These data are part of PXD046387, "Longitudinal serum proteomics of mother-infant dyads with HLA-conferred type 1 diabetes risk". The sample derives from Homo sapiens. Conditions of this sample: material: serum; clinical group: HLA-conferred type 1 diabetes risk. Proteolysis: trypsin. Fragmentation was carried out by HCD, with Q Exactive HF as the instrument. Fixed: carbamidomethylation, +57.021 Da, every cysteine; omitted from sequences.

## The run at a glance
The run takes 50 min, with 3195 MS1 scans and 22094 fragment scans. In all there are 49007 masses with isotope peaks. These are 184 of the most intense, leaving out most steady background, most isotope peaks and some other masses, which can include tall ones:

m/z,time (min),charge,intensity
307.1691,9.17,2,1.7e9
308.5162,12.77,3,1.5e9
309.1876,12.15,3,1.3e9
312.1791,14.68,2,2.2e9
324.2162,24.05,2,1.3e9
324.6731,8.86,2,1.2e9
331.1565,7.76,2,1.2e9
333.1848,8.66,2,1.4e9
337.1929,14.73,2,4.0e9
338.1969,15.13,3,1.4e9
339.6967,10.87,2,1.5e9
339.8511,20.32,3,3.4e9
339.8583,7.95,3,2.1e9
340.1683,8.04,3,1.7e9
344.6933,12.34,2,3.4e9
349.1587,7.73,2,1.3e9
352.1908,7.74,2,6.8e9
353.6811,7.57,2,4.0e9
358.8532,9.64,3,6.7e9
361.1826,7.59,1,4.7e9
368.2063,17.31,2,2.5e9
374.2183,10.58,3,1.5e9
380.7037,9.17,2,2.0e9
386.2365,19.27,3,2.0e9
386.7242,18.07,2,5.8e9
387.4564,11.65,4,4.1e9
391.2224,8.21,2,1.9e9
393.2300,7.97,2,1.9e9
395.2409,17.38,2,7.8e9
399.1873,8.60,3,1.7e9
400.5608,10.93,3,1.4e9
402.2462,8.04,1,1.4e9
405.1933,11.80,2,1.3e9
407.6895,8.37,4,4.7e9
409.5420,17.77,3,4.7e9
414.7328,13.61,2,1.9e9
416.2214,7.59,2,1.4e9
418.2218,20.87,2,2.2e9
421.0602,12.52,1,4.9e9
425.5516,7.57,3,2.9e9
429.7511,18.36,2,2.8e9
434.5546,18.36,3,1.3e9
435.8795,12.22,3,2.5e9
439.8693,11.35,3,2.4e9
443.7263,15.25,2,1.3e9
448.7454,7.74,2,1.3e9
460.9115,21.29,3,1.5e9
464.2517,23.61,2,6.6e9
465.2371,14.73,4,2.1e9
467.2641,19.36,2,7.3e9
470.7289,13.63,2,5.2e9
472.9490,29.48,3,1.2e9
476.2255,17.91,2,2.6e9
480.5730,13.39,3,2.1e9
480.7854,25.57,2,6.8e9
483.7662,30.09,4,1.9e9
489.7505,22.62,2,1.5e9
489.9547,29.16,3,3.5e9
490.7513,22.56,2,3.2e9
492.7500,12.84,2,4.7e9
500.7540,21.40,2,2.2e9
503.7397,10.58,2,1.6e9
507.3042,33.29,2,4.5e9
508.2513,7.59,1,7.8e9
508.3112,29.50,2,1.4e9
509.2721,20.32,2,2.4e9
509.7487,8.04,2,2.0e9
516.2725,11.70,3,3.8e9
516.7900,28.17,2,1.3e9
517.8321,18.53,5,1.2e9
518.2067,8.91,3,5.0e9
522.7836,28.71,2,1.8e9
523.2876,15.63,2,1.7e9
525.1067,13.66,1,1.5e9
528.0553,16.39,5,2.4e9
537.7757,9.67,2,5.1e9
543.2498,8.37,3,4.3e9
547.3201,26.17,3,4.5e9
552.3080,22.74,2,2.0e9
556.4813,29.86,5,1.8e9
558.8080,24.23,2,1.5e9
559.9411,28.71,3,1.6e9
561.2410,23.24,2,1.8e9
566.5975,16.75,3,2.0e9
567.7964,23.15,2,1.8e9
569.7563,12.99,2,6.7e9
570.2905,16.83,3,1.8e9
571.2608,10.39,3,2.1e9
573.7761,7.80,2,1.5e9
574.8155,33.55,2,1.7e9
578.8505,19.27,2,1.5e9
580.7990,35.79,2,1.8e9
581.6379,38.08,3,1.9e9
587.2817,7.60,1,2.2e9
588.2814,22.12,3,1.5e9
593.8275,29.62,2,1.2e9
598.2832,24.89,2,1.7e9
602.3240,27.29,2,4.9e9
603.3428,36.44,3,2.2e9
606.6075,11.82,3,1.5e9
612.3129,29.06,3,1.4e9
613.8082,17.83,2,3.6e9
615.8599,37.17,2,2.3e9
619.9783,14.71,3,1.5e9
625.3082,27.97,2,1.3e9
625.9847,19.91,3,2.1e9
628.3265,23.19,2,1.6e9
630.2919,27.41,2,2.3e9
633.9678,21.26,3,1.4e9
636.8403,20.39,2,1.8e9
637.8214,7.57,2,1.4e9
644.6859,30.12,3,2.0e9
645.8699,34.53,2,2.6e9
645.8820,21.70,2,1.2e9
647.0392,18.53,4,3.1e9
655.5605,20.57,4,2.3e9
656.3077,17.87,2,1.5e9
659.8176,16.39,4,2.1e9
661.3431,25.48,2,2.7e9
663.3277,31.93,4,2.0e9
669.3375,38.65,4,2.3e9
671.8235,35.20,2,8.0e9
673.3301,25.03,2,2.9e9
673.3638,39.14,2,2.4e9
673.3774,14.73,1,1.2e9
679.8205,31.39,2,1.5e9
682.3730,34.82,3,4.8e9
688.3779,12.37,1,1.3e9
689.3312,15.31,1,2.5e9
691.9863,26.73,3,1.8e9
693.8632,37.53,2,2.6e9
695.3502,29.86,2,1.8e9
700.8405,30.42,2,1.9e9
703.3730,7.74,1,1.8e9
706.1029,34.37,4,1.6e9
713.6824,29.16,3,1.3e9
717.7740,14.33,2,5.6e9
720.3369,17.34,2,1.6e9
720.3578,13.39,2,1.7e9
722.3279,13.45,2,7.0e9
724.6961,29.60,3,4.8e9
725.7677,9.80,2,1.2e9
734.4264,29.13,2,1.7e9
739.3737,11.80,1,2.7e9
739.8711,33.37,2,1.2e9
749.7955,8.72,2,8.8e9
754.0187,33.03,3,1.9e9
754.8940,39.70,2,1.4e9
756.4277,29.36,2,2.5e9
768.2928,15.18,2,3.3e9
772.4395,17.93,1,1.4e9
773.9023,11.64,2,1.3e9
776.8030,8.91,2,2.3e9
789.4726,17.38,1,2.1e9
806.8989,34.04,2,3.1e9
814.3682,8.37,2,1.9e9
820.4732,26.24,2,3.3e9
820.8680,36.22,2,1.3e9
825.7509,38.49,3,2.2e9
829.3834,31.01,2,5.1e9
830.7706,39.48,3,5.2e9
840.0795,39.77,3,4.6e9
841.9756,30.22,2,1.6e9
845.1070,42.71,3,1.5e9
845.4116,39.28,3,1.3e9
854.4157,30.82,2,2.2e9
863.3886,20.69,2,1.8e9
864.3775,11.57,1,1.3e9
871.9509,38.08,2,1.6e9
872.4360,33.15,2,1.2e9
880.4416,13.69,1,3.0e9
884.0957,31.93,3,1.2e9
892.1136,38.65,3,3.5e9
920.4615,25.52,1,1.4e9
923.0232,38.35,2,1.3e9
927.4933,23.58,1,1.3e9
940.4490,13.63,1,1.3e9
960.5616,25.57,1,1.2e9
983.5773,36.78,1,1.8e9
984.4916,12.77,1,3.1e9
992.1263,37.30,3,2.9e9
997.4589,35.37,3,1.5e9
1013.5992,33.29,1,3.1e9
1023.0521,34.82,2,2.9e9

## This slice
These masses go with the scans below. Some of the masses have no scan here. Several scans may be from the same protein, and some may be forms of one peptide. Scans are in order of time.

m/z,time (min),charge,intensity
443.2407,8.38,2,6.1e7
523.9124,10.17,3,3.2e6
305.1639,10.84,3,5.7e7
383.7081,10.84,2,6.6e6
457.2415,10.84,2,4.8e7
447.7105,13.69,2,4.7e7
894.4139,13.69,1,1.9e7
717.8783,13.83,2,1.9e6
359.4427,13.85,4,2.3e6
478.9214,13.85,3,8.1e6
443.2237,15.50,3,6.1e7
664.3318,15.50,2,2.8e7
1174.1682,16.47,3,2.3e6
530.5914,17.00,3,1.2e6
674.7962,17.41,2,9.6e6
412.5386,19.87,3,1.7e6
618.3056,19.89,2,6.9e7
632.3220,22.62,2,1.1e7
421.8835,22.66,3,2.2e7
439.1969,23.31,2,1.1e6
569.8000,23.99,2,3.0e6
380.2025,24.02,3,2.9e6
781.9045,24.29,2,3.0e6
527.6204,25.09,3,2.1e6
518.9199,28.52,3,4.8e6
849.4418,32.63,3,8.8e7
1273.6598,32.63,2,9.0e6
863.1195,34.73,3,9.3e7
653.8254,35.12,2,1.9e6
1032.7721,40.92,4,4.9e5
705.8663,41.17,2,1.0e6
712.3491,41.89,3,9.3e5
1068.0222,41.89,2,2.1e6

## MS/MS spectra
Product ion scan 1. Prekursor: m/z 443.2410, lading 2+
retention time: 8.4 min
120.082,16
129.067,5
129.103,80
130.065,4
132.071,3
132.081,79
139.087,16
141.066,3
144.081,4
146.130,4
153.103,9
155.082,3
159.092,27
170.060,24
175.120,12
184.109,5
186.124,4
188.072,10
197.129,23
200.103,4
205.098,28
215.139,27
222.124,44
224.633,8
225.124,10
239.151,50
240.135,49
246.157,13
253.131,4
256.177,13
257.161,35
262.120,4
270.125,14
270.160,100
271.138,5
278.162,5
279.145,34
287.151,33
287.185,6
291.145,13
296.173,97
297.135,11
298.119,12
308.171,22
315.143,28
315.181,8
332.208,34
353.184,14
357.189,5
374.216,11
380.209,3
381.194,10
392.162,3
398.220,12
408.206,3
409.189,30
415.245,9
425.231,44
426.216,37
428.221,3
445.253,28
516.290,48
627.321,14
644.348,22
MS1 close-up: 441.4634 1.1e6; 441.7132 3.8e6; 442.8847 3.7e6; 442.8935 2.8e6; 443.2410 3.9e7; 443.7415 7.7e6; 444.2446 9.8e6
Matched peaks: none
Leading candidate: not identified

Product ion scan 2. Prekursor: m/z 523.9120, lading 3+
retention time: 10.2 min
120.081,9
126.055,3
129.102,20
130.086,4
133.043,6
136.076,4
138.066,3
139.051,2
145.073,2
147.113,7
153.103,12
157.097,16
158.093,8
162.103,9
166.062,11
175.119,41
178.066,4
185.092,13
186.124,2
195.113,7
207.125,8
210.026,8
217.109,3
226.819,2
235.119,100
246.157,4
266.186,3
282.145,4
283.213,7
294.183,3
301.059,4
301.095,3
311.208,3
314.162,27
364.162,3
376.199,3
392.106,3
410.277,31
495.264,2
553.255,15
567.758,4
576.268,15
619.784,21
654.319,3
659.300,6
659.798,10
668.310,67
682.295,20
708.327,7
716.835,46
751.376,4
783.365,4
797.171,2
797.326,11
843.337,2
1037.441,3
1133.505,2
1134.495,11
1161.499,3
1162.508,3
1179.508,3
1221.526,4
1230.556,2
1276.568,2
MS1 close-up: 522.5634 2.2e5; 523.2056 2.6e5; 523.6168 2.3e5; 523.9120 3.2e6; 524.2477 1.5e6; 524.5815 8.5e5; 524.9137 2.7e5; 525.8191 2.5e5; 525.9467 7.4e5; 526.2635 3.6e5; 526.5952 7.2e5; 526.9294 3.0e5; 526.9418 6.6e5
Matched peaks: [(175.119, "y1"), (246.157, "y2"), (553.255, "y4"), (682.295, "y5"), (797.326, "y6"), (576.268, "y9(2+)"), (619.784, "y10(2+)"), (668.310, "y11(2+)"), (716.835, "y12(2+)"), (235.119, "b2"), (158.093, "y1-NH3"), (376.199, "y3-NH3"), (1037.441, "y8-NH3"), (1134.495, "y9-NH3"), (567.758, "y9-NH3(2+)"), (1221.526, "y10-NH3"), (659.300, "y11-H2O(2+)"), (659.798, "y11-NH3(2+)"), (708.327, "y12-NH3(2+)"), (217.109, "b2-H2O"), (314.162, "b3-H2O"), (207.125, "a2"), (157.097, "internal-PS-CO"), (185.092, "internal-PS"), (195.113, "internal-PP"), (282.145, "internal-PPS"), (654.319, "internal-PSPTRD"), (120.081, "F immonium"), (133.043, "C(cam) immonium")]
Leading candidate: HPPSPTRDECFAR (99%)

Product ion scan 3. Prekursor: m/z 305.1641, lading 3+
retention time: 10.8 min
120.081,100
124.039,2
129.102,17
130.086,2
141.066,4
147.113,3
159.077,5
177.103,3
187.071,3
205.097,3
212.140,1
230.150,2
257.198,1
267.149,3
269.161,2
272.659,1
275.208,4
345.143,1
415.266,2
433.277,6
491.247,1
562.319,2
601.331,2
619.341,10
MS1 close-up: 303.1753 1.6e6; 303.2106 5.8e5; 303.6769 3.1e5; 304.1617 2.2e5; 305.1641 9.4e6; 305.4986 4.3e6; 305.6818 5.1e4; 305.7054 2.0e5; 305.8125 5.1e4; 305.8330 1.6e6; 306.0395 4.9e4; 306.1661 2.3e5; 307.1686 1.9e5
Matched peaks: [(147.113, "y1"), (275.208, "y2"), (433.277, "y4"), (562.319, "y5"), (619.341, "y6"), (129.102, "y1-H2O"), (130.086, "y1-NH3"), (257.198, "y2-H2O"), (415.266, "y4-H2O"), (272.659, "y5-H2O(2+)"), (601.331, "y6-H2O"), (267.149, "a2"), (141.066, "internal-GT-H2O"), (159.077, "internal-GT"), (177.103, "internal-FG-CO"), (187.071, "internal-GE"), (205.097, "internal-FG"), (212.140, "internal-TK-H2O"), (230.150, "internal-TK"), (345.143, "internal-GEGT"), (120.081, "F immonium")]
Leading candidate: FFGEGTKK (99%)

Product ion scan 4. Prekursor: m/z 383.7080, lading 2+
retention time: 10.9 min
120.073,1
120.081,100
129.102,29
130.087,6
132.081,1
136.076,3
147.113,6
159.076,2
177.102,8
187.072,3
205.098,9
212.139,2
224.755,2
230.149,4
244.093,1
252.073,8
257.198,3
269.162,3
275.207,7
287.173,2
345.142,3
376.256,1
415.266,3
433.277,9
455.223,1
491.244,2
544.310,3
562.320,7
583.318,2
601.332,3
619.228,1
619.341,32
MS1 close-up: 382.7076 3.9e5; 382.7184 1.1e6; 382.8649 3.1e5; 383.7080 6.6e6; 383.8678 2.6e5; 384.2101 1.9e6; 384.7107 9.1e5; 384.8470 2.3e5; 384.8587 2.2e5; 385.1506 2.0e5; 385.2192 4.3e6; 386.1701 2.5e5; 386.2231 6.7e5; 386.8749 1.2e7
Against scan 3, this peptide measures about 147.07 Da lighter. The two peak together, so the shorter may have broken off the longer in the ion source. Recurring here: that scan's y1, y2, y4, y5 and y6.
Matched peaks: [(147.113, "y1"), (275.207, "y2"), (376.256, "y3"), (433.277, "y4"), (562.320, "y5"), (619.341, "y6"), (205.098, "b2"), (129.102, "y1-H2O"), (130.087, "y1-NH3"), (257.198, "y2-H2O"), (415.266, "y4-H2O"), (544.310, "y5-H2O"), (601.332, "y6-H2O"), (177.102, "a2"), (159.076, "internal-GT"), (187.072, "internal-GE"), (212.139, "internal-TK-H2O"), (230.149, "internal-TK"), (244.093, "internal-GEG"), (269.162, "internal-GTK-H2O"), (287.173, "internal-GTK"), (345.142, "internal-GEGT"), (120.081, "F immonium")]
Leading candidate: FGEGTKK (99%)

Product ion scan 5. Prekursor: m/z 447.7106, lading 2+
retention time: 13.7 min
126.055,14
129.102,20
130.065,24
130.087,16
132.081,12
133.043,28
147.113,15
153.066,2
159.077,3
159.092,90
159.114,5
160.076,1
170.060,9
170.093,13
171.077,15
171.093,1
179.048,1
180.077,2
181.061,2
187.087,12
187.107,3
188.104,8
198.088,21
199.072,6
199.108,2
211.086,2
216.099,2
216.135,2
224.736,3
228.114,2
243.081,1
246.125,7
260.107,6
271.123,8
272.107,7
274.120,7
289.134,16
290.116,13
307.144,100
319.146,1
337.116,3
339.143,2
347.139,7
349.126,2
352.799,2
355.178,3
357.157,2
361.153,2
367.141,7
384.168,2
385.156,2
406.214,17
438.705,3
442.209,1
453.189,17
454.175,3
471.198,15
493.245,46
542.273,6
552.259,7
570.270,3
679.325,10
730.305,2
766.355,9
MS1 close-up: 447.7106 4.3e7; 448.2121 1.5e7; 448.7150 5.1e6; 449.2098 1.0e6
Matched peaks: [(147.113, "y1"), (307.144, "y2"), (406.214, "y3"), (493.245, "y4"), (679.325, "y5"), (766.355, "y6"), (216.099, "b2"), (129.102, "y1-H2O"), (130.087, "y1-NH3"), (289.134, "y2-H2O"), (290.116, "y2-NH3"), (198.088, "b2-H2O"), (199.072, "b2-NH3"), (384.168, "b3-H2O"), (471.198, "b4-H2O"), (570.270, "b5-H2O"), (730.305, "b6-H2O"), (188.104, "a2"), (438.705, "prec-H2O(2+)"), (159.114, "internal-SV-CO"), (187.107, "internal-SV"), (246.125, "internal-SW-CO"), (260.107, "internal-VC"), (274.120, "internal-SW"), (347.139, "internal-SVC"), (361.153, "internal-SWS"), (133.043, "C(cam) immonium"), (159.092, "W immonium")]
Leading candidate: QSWSVCK (99%)

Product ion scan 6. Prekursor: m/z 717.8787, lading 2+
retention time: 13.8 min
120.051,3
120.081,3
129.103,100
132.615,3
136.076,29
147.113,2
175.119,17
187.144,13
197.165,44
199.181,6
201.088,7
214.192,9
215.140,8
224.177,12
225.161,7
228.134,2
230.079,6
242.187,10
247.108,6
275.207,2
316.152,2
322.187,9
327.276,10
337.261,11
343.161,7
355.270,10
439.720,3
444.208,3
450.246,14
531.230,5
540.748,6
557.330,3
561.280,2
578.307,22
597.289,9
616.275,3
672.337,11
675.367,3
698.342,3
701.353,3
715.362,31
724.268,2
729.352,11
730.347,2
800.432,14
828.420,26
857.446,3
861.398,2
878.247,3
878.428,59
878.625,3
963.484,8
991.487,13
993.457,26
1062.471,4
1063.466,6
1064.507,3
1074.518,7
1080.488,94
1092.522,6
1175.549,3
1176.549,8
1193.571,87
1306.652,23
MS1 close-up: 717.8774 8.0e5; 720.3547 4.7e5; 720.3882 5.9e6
Matched peaks: [(175.119, "y1"), (322.187, "y2"), (450.246, "y3"), (578.307, "y4"), (715.362, "y5"), (878.428, "y6"), (439.720, "y6(2+)"), (993.457, "y7"), (1080.488, "y8"), (540.748, "y8(2+)"), (1193.571, "y9"), (597.289, "y9(2+)"), (1306.652, "y10"), (242.187, "b2"), (355.270, "b3"), (557.330, "b5"), (857.446, "b7"), (561.280, "y4-NH3"), (698.342, "y5-NH3"), (861.398, "y6-NH3"), (1062.471, "y8-H2O"), (1063.466, "y8-NH3"), (1175.549, "y9-H2O"), (1176.549, "y9-NH3"), (224.177, "b2-H2O"), (225.161, "b2-NH3"), (337.261, "b3-H2O"), (214.192, "a2"), (327.276, "a3"), (316.152, "internal-ISD"), (120.081, "F immonium"), (136.076, "Y immonium")]
Leading candidate: KIISDYHQQFR (99%)

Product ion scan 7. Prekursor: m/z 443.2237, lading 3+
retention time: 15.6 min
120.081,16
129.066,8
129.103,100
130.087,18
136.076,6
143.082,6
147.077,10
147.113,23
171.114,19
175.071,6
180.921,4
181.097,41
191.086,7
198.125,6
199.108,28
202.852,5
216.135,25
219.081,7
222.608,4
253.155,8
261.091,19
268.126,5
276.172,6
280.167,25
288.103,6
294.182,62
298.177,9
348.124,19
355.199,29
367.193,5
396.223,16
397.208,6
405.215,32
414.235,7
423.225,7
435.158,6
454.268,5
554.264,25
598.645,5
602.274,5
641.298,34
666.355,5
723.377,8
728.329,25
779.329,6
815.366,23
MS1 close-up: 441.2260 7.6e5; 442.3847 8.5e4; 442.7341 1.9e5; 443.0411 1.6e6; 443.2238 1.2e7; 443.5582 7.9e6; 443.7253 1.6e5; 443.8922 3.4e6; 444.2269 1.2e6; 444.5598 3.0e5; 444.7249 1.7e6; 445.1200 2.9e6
Matched peaks: [(147.113, "y1"), (294.182, "y2"), (423.225, "y3"), (554.264, "y4"), (641.298, "y5"), (728.329, "y6"), (815.366, "y7"), (216.135, "b2"), (414.235, "b4"), (129.103, "y1-H2O"), (130.087, "y1-NH3"), (276.172, "y2-H2O"), (405.215, "y3-H2O"), (198.125, "b2-H2O"), (199.108, "b2-NH3"), (396.223, "b4-H2O"), (397.208, "b4-NH3"), (147.077, "internal-SS-CO"), (175.071, "internal-SS"), (191.086, "internal-SM-CO"), (219.081, "internal-SM"), (261.091, "internal-ME"), (280.167, "internal-PTV-H2O"), (298.177, "internal-PTV"), (348.124, "internal-SME"), (435.158, "internal-SSME"), (120.081, "F immonium")]
Leading candidate: SKPTVSSSMEFK (99%)

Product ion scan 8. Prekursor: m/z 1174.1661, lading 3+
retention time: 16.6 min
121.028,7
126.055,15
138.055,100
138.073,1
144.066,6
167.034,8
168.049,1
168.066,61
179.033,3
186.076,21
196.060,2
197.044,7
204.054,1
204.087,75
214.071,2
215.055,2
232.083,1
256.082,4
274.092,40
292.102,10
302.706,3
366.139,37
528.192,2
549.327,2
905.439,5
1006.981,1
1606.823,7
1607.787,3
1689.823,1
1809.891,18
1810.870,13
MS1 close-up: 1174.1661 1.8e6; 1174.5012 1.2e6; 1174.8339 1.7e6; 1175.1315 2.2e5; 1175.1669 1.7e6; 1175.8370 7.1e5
Matched peaks: none
Leading candidate: no reliable match

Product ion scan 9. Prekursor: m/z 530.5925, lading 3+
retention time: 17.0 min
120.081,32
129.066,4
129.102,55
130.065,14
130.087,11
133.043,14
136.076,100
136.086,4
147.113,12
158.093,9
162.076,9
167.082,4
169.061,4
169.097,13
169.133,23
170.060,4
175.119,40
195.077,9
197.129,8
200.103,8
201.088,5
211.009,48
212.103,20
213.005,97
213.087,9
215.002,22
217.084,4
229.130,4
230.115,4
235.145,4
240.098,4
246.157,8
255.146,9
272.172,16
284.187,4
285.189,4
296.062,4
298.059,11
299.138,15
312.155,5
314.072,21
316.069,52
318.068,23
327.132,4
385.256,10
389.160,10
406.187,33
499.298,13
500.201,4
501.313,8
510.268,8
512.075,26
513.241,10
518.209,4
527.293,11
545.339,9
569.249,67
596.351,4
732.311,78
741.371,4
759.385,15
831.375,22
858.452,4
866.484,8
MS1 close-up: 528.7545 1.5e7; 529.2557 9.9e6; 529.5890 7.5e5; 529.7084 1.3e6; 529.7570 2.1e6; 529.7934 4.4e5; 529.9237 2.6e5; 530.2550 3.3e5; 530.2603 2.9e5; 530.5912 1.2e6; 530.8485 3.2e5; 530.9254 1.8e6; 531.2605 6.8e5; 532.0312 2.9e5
Matched peaks: [(175.119, "y1"), (246.157, "y2"), (406.187, "y3"), (569.249, "y4"), (732.311, "y5"), (831.375, "y6"), (759.385, "b7"), (858.452, "b8"), (158.093, "y1-NH3"), (229.130, "y2-NH3"), (389.160, "y3-NH3"), (741.371, "b7-H2O"), (133.043, "C(cam) immonium"), (136.076, "Y immonium")]
Leading candidate: LKTEDTAVYYCAR (98%)

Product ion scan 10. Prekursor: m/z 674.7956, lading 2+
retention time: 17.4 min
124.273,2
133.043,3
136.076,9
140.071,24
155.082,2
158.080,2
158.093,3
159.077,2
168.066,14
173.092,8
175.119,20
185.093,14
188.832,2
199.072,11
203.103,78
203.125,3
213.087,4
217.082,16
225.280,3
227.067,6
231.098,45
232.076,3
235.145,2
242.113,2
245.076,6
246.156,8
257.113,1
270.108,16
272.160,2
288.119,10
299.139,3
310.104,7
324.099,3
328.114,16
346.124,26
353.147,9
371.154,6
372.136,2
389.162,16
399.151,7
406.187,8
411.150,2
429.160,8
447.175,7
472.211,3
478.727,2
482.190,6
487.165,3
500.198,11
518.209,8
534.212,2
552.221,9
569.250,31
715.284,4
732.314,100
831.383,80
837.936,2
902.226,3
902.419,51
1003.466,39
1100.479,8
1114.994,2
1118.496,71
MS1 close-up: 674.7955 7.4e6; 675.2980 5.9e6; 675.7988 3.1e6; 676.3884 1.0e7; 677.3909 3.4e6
Relative to scan 9, this peptide measures about 241.18 Da lighter. Shared peaks include scan 9's y1, y2, y3, y4, y5 and y6. Moved by the same mass: scan 9's b7 to 518.209 (b5 here).
Matched peaks: [(175.119, "y1"), (246.156, "y2"), (406.187, "y3"), (569.250, "y4"), (732.314, "y5"), (831.383, "y6"), (902.419, "y7"), (1003.466, "y8"), (1118.496, "y9"), (231.098, "b2"), (346.124, "b3"), (447.175, "b4"), (518.209, "b5"), (158.093, "y1-NH3"), (389.162, "y3-NH3"), (552.221, "y4-NH3"), (715.284, "y5-NH3"), (1100.479, "y9-H2O"), (213.087, "b2-H2O"), (328.114, "b3-H2O"), (429.160, "b4-H2O"), (500.198, "b5-H2O"), (203.103, "a2"), (155.082, "internal-TA-H2O"), (173.092, "internal-TA"), (199.072, "internal-DT-H2O"), (217.082, "internal-DT"), (227.067, "internal-ED-H2O"), (232.076, "internal-CA"), (245.076, "internal-ED"), (270.108, "internal-DTA-H2O"), (272.160, "internal-TAV"), (288.119, "internal-DTA"), (324.099, "internal-YC"), (487.165, "internal-YYC"), (133.043, "C(cam) immonium"), (136.076, "Y immonium")]
Leading candidate: TEDTAVYYCAR (99%)

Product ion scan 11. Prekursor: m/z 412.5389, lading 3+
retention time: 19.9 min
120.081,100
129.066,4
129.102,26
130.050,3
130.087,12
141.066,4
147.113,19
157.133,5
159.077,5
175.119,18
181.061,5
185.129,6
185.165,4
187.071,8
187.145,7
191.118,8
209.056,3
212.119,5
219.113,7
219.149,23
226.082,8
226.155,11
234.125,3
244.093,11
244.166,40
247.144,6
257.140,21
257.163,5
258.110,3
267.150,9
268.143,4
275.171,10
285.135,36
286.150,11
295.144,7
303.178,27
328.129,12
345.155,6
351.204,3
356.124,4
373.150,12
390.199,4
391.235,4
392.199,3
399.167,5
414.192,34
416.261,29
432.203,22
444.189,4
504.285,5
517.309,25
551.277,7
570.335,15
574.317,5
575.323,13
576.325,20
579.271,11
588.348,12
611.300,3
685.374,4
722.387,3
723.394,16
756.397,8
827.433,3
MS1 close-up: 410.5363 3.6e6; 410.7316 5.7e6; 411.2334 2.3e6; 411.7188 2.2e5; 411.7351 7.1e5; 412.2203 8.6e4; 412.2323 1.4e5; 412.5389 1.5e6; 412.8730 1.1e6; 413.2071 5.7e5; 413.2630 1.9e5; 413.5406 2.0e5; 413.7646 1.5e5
Matched peaks: [(175.119, "y1"), (303.178, "y2"), (416.261, "y3"), (517.309, "y4"), (588.348, "y5"), (244.093, "b2"), (286.150, "y2-NH3"), (570.335, "y5-H2O"), (756.397, "y7-H2O"), (827.433, "y8-H2O"), (226.082, "b2-H2O"), (373.150, "b3-H2O"), (444.189, "b4-H2O"), (258.110, "internal-AGE"), (120.081, "F immonium")]
Leading candidate: ENFAGEATLQR (99%)

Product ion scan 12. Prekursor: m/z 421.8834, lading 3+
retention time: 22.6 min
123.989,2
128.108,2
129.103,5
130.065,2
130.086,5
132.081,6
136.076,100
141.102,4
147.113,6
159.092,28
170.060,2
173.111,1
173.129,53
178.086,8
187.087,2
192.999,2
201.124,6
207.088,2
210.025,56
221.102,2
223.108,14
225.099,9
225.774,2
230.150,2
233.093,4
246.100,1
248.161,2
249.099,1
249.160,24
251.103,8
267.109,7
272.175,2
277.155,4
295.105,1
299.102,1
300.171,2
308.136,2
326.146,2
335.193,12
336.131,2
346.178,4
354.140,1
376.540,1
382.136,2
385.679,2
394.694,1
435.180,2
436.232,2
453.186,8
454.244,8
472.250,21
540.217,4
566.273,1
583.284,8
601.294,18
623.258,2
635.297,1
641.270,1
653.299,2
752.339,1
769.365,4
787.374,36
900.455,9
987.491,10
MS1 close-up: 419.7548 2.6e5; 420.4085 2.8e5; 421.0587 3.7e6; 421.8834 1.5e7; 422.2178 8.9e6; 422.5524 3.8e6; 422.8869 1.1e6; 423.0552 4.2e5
Matched peaks: [(147.113, "y1"), (248.161, "y2"), (335.193, "y3"), (472.250, "y4"), (601.294, "y5"), (787.374, "y6"), (900.455, "y7"), (987.491, "y8"), (277.155, "b2"), (129.103, "y1-H2O"), (130.086, "y1-NH3"), (230.150, "y2-H2O"), (454.244, "y4-H2O"), (583.284, "y5-H2O"), (769.365, "y6-H2O"), (385.679, "y6-NH3(2+)"), (346.178, "b3-H2O"), (249.160, "a2"), (173.129, "internal-SL-CO"), (201.124, "internal-SL"), (207.088, "internal-HS-H2O"), (223.108, "internal-YS-CO"), (225.099, "internal-HS"), (233.093, "internal-YS-H2O"), (249.099, "internal-EH-H2O"), (251.103, "internal-YS"), (267.109, "internal-EH"), (272.175, "internal-LW-CO"), (300.171, "internal-LW"), (308.136, "internal-HST-H2O"), (326.146, "internal-HST"), (336.131, "internal-EHS-H2O"), (354.140, "internal-EHS"), (435.180, "internal-WEH-H2O"), (453.186, "internal-WEH"), (540.217, "internal-WEHS"), (566.273, "internal-LWEH"), (136.076, "Y immonium")]
Leading candidate: IYSLWEHSTK (99%)

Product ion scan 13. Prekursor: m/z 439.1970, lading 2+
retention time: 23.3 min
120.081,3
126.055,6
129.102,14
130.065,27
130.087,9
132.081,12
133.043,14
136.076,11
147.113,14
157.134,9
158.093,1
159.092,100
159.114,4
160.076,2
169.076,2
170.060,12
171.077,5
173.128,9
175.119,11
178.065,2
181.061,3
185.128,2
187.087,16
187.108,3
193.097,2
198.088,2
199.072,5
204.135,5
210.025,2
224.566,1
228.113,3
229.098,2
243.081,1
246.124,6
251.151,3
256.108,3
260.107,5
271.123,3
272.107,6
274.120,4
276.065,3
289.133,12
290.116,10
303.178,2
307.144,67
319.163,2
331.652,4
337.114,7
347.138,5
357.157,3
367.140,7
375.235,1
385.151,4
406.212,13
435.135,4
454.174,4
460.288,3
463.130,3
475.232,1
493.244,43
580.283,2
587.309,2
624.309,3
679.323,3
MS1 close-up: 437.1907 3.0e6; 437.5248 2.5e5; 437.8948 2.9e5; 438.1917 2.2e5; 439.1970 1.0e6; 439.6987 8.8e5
Against scan 5, the neutral mass is about 17.03 Da lighter. Recurring here: scan 5's y1, y2, y3, y4 and y5. Moved by the same mass: that scan's b2 to 199.072.
Matched peaks: [(147.113, "y1"), (307.144, "y2"), (406.212, "y3"), (493.244, "y4"), (679.323, "y5"), (199.072, "b2"), (385.151, "b3"), (129.102, "y1-H2O"), (130.087, "y1-NH3"), (289.133, "y2-H2O"), (290.116, "y2-NH3"), (475.232, "y4-H2O"), (331.652, "y5-NH3(2+)"), (181.061, "b2-H2O"), (367.140, "b3-H2O"), (454.174, "b4-H2O"), (171.077, "a2"), (357.157, "a3"), (159.114, "internal-SV-CO"), (187.108, "internal-SV"), (246.124, "internal-SW-CO"), (256.108, "internal-SW-H2O"), (260.107, "internal-VC"), (274.120, "internal-SW"), (347.138, "internal-SVC"), (133.043, "C(cam) immonium"), (159.092, "W immonium")]
Leading candidate: [Gln->pyro-Glu]-QSWSVCK (99%)

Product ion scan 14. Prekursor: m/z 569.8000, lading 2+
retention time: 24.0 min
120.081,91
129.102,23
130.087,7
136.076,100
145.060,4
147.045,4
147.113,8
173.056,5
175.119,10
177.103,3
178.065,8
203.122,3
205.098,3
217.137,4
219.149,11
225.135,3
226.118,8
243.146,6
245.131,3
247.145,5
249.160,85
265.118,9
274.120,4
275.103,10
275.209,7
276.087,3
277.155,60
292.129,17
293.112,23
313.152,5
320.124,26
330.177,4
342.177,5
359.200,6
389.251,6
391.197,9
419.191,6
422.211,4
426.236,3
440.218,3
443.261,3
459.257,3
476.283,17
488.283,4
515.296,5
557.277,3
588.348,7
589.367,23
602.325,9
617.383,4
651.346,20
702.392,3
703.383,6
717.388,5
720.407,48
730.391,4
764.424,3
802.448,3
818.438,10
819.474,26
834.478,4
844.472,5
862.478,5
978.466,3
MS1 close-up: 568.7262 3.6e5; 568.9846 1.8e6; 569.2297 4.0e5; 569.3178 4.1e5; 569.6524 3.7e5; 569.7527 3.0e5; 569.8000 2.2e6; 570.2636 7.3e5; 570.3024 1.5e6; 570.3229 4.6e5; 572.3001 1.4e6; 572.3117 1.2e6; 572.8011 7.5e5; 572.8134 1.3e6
Matched peaks: [(147.113, "y1"), (275.209, "y2"), (389.251, "y3"), (476.283, "y4"), (589.367, "y5"), (720.407, "y6"), (819.474, "y7"), (173.056, "b2"), (320.124, "b3"), (419.191, "b4"), (129.102, "y1-H2O"), (130.087, "y1-NH3"), (459.257, "y4-NH3"), (702.392, "y6-H2O"), (703.383, "y6-NH3"), (802.448, "y7-NH3"), (145.060, "a2"), (292.129, "a3"), (391.197, "a4"), (330.177, "internal-SNK"), (443.261, "internal-LSNK"), (120.081, "F immonium")]
Leading candidate: N[Deamidated]GFVMLSNKK (98%)

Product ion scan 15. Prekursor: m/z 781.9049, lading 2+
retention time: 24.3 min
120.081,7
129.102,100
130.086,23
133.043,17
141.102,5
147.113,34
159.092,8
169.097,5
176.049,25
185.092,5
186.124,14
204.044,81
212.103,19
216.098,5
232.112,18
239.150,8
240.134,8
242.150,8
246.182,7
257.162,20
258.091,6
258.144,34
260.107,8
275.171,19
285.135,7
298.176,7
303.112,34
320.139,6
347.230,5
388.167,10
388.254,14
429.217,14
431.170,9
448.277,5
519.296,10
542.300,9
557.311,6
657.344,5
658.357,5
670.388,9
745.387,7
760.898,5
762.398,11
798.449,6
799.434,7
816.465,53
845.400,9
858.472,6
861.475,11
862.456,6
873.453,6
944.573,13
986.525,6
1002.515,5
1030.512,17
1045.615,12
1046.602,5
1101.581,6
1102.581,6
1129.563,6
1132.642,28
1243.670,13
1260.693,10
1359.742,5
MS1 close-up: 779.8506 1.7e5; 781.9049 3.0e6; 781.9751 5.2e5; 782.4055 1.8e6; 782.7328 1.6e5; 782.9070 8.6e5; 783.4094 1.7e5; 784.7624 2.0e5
Matched peaks: [(147.113, "y1"), (275.171, "y2"), (388.254, "y3"), (519.296, "y4"), (816.465, "y7"), (944.573, "y8"), (1045.615, "y9"), (1132.642, "y10"), (1260.693, "y11"), (204.044, "b1"), (303.112, "b2"), (431.170, "b3"), (129.102, "y1-H2O"), (130.086, "y1-NH3"), (257.162, "y2-H2O"), (258.144, "y2-NH3"), (798.449, "y7-H2O"), (799.434, "y7-NH3"), (1243.670, "y11-NH3"), (176.049, "a1"), (185.092, "internal-PS"), (216.098, "internal-QS"), (242.150, "internal-IQ"), (298.176, "internal-PSL"), (429.217, "internal-PSLM"), (542.300, "internal-PSLMI"), (133.043, "C(cam) immonium")]
Leading candidate: [Carbamyl]-CVQSTKPSLMIQK (90%)

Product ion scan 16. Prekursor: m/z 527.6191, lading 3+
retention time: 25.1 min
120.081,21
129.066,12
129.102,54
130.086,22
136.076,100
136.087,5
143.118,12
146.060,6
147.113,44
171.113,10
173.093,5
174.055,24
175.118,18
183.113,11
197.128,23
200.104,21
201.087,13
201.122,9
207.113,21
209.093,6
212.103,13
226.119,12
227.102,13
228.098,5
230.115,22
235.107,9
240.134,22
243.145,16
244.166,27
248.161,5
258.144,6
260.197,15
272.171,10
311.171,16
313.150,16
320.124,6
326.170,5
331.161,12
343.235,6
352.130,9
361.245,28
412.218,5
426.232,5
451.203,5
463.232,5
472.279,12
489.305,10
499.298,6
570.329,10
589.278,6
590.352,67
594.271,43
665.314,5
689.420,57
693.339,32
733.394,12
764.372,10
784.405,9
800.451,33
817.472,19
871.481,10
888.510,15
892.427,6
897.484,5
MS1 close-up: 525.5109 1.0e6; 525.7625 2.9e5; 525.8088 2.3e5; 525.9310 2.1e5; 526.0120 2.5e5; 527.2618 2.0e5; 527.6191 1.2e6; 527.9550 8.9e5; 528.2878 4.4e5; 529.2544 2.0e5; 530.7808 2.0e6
Matched peaks: [(147.113, "y1"), (260.197, "y2"), (361.245, "y3"), (489.305, "y4"), (590.352, "y5"), (689.420, "y6"), (817.472, "y7"), (888.510, "y8"), (243.145, "b2"), (463.232, "b4"), (594.271, "b5"), (693.339, "b6"), (764.372, "b7"), (892.427, "b8"), (129.102, "y1-H2O"), (130.086, "y1-NH3"), (343.235, "y3-H2O"), (472.279, "y4-NH3"), (800.451, "y7-NH3"), (871.481, "y8-NH3"), (226.119, "b2-NH3"), (143.118, "internal-VA-CO"), (171.113, "internal-VA"), (183.113, "internal-VT-H2O"), (200.104, "internal-AQ"), (201.122, "internal-VT"), (212.103, "internal-TQ-H2O"), (230.115, "internal-TQ"), (313.150, "internal-TQT-H2O"), (331.161, "internal-TQT"), (352.130, "internal-YGM"), (451.203, "internal-YGMV"), (136.076, "Y immonium")]
Leading candidate: NKYGMVAQVTQTLK (99%)

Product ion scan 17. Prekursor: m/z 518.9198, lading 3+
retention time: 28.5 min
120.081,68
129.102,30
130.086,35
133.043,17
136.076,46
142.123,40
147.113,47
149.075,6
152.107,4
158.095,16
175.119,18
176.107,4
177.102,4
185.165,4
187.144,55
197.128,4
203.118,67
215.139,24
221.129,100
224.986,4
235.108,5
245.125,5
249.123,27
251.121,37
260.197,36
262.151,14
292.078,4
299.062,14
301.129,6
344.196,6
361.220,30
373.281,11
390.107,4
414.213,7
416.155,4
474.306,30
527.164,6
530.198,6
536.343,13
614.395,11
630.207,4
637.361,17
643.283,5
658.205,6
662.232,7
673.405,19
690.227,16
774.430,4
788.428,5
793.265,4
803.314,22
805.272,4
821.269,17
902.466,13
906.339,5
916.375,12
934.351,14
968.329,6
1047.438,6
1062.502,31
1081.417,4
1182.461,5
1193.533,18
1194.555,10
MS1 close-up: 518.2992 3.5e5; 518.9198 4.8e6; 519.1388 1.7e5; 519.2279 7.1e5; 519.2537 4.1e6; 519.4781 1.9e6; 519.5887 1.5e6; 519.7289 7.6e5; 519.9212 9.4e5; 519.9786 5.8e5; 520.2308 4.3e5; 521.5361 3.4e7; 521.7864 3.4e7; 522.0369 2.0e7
Matched peaks: [(147.113, "y1"), (260.197, "y2"), (373.281, "y3"), (187.144, "y3(2+)"), (536.343, "y4"), (673.405, "y5"), (788.428, "y6"), (902.466, "y7"), (1062.502, "y8"), (1193.533, "y9"), (215.139, "b2"), (1182.461, "b9"), (129.102, "y1-H2O"), (130.086, "y1-NH3"), (197.128, "b2-H2O"), (344.196, "b3-H2O"), (390.107, "internal-CND"), (414.213, "internal-HYI"), (416.155, "internal-DHY"), (527.164, "internal-CNDH"), (530.198, "internal-NDHY"), (120.081, "F immonium"), (133.043, "C(cam) immonium"), (136.076, "Y immonium")]
Leading candidate: ITFMCNDHYILK (99%)

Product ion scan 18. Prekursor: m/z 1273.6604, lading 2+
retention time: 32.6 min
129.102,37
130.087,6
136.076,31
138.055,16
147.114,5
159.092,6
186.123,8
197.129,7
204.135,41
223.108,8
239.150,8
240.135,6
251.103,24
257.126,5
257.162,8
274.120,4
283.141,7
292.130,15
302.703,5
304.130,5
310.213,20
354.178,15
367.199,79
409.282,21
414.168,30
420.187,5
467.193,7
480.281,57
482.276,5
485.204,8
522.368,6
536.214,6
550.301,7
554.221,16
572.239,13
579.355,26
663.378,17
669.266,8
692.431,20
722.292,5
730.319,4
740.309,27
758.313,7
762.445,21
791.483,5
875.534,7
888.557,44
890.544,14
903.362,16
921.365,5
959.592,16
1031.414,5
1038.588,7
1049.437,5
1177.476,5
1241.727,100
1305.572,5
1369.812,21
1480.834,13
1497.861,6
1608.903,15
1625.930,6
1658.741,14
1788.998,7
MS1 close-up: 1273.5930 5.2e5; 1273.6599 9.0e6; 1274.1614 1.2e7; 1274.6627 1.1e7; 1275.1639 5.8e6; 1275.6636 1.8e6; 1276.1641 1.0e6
Matched peaks: [(147.114, "y1"), (204.135, "y2"), (367.199, "y3"), (480.281, "y4"), (579.355, "y5"), (692.431, "y6"), (888.557, "y8"), (959.592, "y9"), (1241.727, "y12"), (1369.812, "y13"), (1497.861, "y14"), (1625.930, "y15"), (1788.998, "y16"), (251.103, "b2"), (414.168, "b3"), (485.204, "b4"), (572.239, "b5"), (758.313, "b6"), (921.365, "b7"), (1049.437, "b8"), (1177.476, "b9"), (1305.572, "b10"), (1658.741, "b14"), (129.102, "y1-H2O"), (130.087, "y1-NH3"), (186.123, "y2-H2O"), (1480.834, "y14-NH3"), (1608.903, "y15-NH3"), (467.193, "b4-H2O"), (554.221, "b5-H2O"), (740.309, "b6-H2O"), (903.362, "b7-H2O"), (1031.414, "b8-H2O"), (223.108, "a2"), (730.319, "a6"), (197.129, "internal-PV"), (257.126, "internal-QQ"), (257.162, "internal-QK"), (274.120, "internal-SW"), (283.141, "internal-PGQ"), (292.130, "internal-YQ"), (310.213, "internal-PVL"), (354.178, "internal-PGQA"), (409.282, "internal-PVLV"), (420.187, "internal-YQQ"), (522.368, "internal-PVLVI"), (550.301, "internal-PGQAPV"), (136.076, "Y immonium"), (159.092, "W immonium")]
Leading candidate: SYYASWYQQKPGQAPVLVIYGK (99%)

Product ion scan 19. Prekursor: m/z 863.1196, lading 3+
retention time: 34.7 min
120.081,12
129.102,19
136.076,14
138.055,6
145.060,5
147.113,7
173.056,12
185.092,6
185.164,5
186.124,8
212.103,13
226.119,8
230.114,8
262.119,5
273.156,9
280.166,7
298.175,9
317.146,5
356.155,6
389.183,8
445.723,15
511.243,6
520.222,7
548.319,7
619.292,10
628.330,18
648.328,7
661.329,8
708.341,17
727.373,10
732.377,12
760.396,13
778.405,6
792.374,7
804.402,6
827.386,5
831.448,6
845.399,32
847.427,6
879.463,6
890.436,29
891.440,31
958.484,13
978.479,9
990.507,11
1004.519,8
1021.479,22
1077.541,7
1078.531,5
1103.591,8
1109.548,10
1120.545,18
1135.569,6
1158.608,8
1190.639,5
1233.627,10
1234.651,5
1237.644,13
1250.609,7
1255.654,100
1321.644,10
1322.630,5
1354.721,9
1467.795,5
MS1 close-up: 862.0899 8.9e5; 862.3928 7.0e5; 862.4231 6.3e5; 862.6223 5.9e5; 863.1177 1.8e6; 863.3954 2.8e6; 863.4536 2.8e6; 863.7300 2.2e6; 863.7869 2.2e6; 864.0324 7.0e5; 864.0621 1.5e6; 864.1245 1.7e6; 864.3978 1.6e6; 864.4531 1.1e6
Matched peaks: none
Leading candidate: no peptide assigned

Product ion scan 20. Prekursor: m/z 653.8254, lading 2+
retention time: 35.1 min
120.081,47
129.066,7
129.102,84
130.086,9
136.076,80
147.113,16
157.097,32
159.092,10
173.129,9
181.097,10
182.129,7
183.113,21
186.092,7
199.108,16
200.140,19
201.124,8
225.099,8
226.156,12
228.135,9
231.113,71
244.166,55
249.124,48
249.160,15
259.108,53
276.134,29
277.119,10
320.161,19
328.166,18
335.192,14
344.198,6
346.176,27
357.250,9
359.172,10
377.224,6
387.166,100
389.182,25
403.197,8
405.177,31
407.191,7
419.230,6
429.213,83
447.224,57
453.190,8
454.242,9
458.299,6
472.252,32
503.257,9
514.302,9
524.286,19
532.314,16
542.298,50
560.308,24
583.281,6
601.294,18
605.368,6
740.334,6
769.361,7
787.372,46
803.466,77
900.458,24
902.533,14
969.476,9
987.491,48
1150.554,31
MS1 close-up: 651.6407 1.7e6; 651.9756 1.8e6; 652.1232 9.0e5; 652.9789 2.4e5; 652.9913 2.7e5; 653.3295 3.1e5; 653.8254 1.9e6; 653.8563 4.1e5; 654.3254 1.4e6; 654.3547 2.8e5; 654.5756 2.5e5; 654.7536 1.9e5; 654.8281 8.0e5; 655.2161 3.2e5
Relative to scan 12, the neutral mass is about 43.01 Da heavier. The peaks in common include that scan's y1, y3, y4, y5, y6, y7 and y8. Shifted by that mass: that scan's b2 to 320.161.
Matched peaks: [(147.113, "y1"), (335.192, "y3"), (472.252, "y4"), (601.294, "y5"), (787.372, "y6"), (900.458, "y7"), (987.491, "y8"), (1150.554, "y9"), (157.097, "b1"), (320.161, "b2"), (407.191, "b3"), (130.086, "y1-NH3"), (454.242, "y4-H2O"), (583.281, "y5-H2O"), (769.361, "y6-H2O"), (969.476, "y8-H2O"), (389.182, "b3-H2O"), (129.102, "a1"), (429.213, "internal-LWE"), (453.190, "internal-WEH"), (136.076, "Y immonium"), (159.092, "W immonium")]
Leading candidate: [Carbamyl]-IYSLWEHSTK (85%)

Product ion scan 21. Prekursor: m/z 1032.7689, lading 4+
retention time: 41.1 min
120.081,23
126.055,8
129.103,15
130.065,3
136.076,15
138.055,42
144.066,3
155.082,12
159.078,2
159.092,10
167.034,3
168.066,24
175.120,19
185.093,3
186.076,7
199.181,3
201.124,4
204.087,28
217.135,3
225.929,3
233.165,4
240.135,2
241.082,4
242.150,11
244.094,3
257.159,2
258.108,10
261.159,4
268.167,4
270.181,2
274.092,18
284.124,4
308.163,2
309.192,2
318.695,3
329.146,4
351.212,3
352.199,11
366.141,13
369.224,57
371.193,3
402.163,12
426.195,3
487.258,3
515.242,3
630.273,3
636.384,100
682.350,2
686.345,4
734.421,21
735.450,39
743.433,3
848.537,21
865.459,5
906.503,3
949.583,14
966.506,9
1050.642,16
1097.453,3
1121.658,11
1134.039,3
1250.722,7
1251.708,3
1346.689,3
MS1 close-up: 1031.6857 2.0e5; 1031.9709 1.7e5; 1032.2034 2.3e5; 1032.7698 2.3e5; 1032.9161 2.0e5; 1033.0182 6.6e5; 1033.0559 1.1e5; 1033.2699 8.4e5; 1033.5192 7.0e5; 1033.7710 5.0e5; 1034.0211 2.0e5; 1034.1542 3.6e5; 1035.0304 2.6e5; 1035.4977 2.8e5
Matched peaks: [(175.120, "y1"), (369.224, "y3"), (636.384, "y6"), (318.695, "y6(2+)"), (735.450, "y7"), (848.537, "y8"), (949.583, "y9"), (1050.642, "y10"), (1121.658, "y11"), (1250.722, "y12"), (159.078, "b2"), (402.163, "b4"), (515.242, "b5"), (630.273, "b6"), (351.212, "y3-H2O"), (352.199, "y3-NH3"), (155.082, "internal-PG"), (233.165, "internal-IF-CO"), (242.150, "internal-IQ"), (244.094, "internal-QD"), (257.159, "internal-QK"), (258.108, "internal-QE"), (261.159, "internal-IF"), (268.167, "internal-PGI"), (284.124, "internal-PGE"), (329.146, "internal-QEA"), (371.193, "internal-IQE"), (426.195, "internal-PGEAA"), (120.081, "F immonium"), (136.076, "Y immonium"), (159.092, "W immonium")]
Leading candidate: ASQDIDDDMNWYQQKPGEAAIFIIQEATTLVPGIPPR (90%)

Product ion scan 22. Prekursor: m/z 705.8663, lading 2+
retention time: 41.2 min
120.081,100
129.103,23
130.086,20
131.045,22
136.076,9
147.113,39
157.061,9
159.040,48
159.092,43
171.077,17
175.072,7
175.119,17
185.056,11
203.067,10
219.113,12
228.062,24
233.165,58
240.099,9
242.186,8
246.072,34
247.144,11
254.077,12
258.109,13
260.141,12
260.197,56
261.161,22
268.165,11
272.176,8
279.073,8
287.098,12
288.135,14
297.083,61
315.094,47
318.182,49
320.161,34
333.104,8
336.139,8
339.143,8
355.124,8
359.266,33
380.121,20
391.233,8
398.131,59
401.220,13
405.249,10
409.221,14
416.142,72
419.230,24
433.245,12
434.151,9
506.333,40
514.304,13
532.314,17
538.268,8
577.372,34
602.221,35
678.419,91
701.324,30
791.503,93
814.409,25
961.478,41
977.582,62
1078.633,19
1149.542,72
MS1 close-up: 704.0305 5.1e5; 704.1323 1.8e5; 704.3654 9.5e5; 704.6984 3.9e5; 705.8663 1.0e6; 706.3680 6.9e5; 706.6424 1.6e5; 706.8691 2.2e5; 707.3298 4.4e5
Matched peaks: [(147.113, "y1"), (260.197, "y2"), (359.266, "y3"), (506.333, "y4"), (577.372, "y5"), (678.419, "y6"), (791.503, "y7"), (977.582, "y8"), (1078.633, "y9"), (159.040, "b1"), (246.072, "b2"), (333.104, "b3"), (434.151, "b4"), (129.103, "y1-H2O"), (130.086, "y1-NH3"), (242.186, "y2-H2O"), (228.062, "b2-H2O"), (315.094, "b3-H2O"), (416.142, "b4-H2O"), (602.221, "b5-H2O"), (131.045, "a1"), (157.061, "internal-SS-H2O"), (175.072, "internal-SS"), (219.113, "internal-AF"), (247.144, "internal-FV"), (260.141, "internal-TW-CO"), (288.135, "internal-TW"), (318.182, "internal-AFV"), (320.161, "internal-TAF"), (401.220, "internal-TWL"), (419.230, "internal-TAFV"), (433.245, "internal-LTAF"), (120.081, "F immonium"), (159.092, "W immonium")]
Leading candidate: [Carbamyl]-DSSTWLTAFVLK (90%)

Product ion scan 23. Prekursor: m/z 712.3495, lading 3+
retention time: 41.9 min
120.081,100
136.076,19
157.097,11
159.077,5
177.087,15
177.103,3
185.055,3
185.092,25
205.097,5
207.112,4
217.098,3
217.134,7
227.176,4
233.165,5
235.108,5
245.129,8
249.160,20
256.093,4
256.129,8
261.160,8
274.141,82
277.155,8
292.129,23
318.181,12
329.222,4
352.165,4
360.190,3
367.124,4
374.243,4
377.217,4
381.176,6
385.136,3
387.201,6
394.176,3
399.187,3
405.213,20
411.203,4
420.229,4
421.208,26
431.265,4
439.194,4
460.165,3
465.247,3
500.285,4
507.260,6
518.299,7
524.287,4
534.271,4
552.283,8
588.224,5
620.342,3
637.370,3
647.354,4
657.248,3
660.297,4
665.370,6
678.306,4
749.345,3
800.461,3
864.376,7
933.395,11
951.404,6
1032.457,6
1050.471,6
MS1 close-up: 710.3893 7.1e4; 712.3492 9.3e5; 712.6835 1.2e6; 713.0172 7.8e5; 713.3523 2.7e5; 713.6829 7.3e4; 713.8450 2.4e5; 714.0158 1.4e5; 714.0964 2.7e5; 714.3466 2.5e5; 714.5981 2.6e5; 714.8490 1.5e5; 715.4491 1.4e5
Matched peaks: [(177.087, "y2"), (274.141, "y3"), (421.208, "y4"), (277.155, "b2"), (405.213, "b3"), (678.306, "b6"), (749.345, "b7"), (864.376, "b8"), (951.404, "b9"), (1050.471, "b10"), (159.077, "y2-H2O"), (256.129, "y3-H2O"), (387.201, "b3-H2O"), (660.297, "b6-H2O"), (933.395, "b9-H2O"), (1032.457, "b10-H2O"), (249.160, "a2"), (377.217, "a3"), (157.097, "internal-PS-CO"), (177.103, "internal-GF-CO"), (185.092, "internal-PS"), (205.097, "internal-GF"), (207.112, "internal-FS-CO"), (217.098, "internal-FS-H2O"), (217.134, "internal-FP-CO"), (227.176, "internal-LI"), (233.165, "internal-FL-CO"), (235.108, "internal-FS"), (245.129, "internal-FP"), (261.160, "internal-FL"), (292.129, "internal-YQ"), (318.181, "internal-GFL"), (374.243, "internal-FLI"), (431.265, "internal-GFLI"), (439.194, "internal-FSGF"), (120.081, "F immonium"), (136.076, "Y immonium")]
Leading candidate: IYQGSEADSVFSGFLIFPSA (99%)

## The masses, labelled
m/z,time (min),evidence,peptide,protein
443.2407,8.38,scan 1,unknown,-
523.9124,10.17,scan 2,HPPSPTRDECFAR,ECM1
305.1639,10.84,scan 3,FFGEGTKK,APOB
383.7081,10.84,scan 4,FGEGTKK,APOB
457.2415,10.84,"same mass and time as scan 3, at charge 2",FFGEGTKK,APOB
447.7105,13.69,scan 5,QSWSVCK,APOB
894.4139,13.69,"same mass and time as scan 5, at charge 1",QSWSVCK,APOB
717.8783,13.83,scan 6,KIISDYHQQFR,APOB
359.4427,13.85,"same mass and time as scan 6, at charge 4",KIISDYHQQFR,APOB
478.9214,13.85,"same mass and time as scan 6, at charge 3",KIISDYHQQFR,APOB
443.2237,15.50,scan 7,SKPTVSSSMEFK,APOB
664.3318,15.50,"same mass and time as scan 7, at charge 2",SKPTVSSSMEFK,APOB
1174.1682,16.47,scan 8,unknown,-
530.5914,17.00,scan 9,LKTEDTAVYYCAR,IGHV3-72
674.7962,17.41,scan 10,TEDTAVYYCAR,IGHV3-72
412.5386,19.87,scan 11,ENFAGEATLQR,APOB
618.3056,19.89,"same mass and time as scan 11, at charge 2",ENFAGEATLQR,APOB
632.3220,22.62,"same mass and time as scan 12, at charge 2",IYSLWEHSTK,APOB
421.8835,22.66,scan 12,IYSLWEHSTK,APOB
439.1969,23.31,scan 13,[Gln->pyro-Glu]-QSWSVCK,APOB
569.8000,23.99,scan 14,N[Deamidated]GFVMLSNKK,PROS1
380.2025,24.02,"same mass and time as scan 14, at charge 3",N[Deamidated]GFVMLSNKK,PROS1
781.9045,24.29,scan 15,[Carbamyl]-CVQSTKPSLMIQK,APOB
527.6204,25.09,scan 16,NKYGMVAQVTQTLK,APOB
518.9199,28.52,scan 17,ITFMCNDHYILK,C4BPB
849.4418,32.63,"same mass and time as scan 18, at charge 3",SYYASWYQQKPGQAPVLVIYGK,IGLV3-19
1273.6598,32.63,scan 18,SYYASWYQQKPGQAPVLVIYGK,IGLV3-19
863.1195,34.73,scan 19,unknown,-
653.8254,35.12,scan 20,[Carbamyl]-IYSLWEHSTK,APOB
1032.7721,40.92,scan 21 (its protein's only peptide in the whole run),ASQDIDDDMNWYQQKPGEAAIFIIQEATTLVPGIPPR,IGKV5-2 (rests on one peptide)
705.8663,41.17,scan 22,[Carbamyl]-DSSTWLTAFVLK,C4A
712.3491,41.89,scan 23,IYQGSEADSVFSGFLIFPSA,C1QA
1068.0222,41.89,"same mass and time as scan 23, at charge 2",IYQGSEADSVFSGFLIFPSA,C1QA

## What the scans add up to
- Scans 3, 4, 5, 6, 7, 11, 12, 13, 15, 16 and 20: 9 peptides of Apolipoprotein B-100 (APOB, P04114). These scans cover residues 274-287, 298-305, 513-525, 961-967, 3450-3461, 3548-3568 and 4486-4496 of its 4563 residues.
- Scans 9 and 10: 2 peptides of Immunoglobulin heavy variable 3-72 (IGHV3-72, A0A0B4J1Y9). These scans cover residues 107-119 of its 119 residues.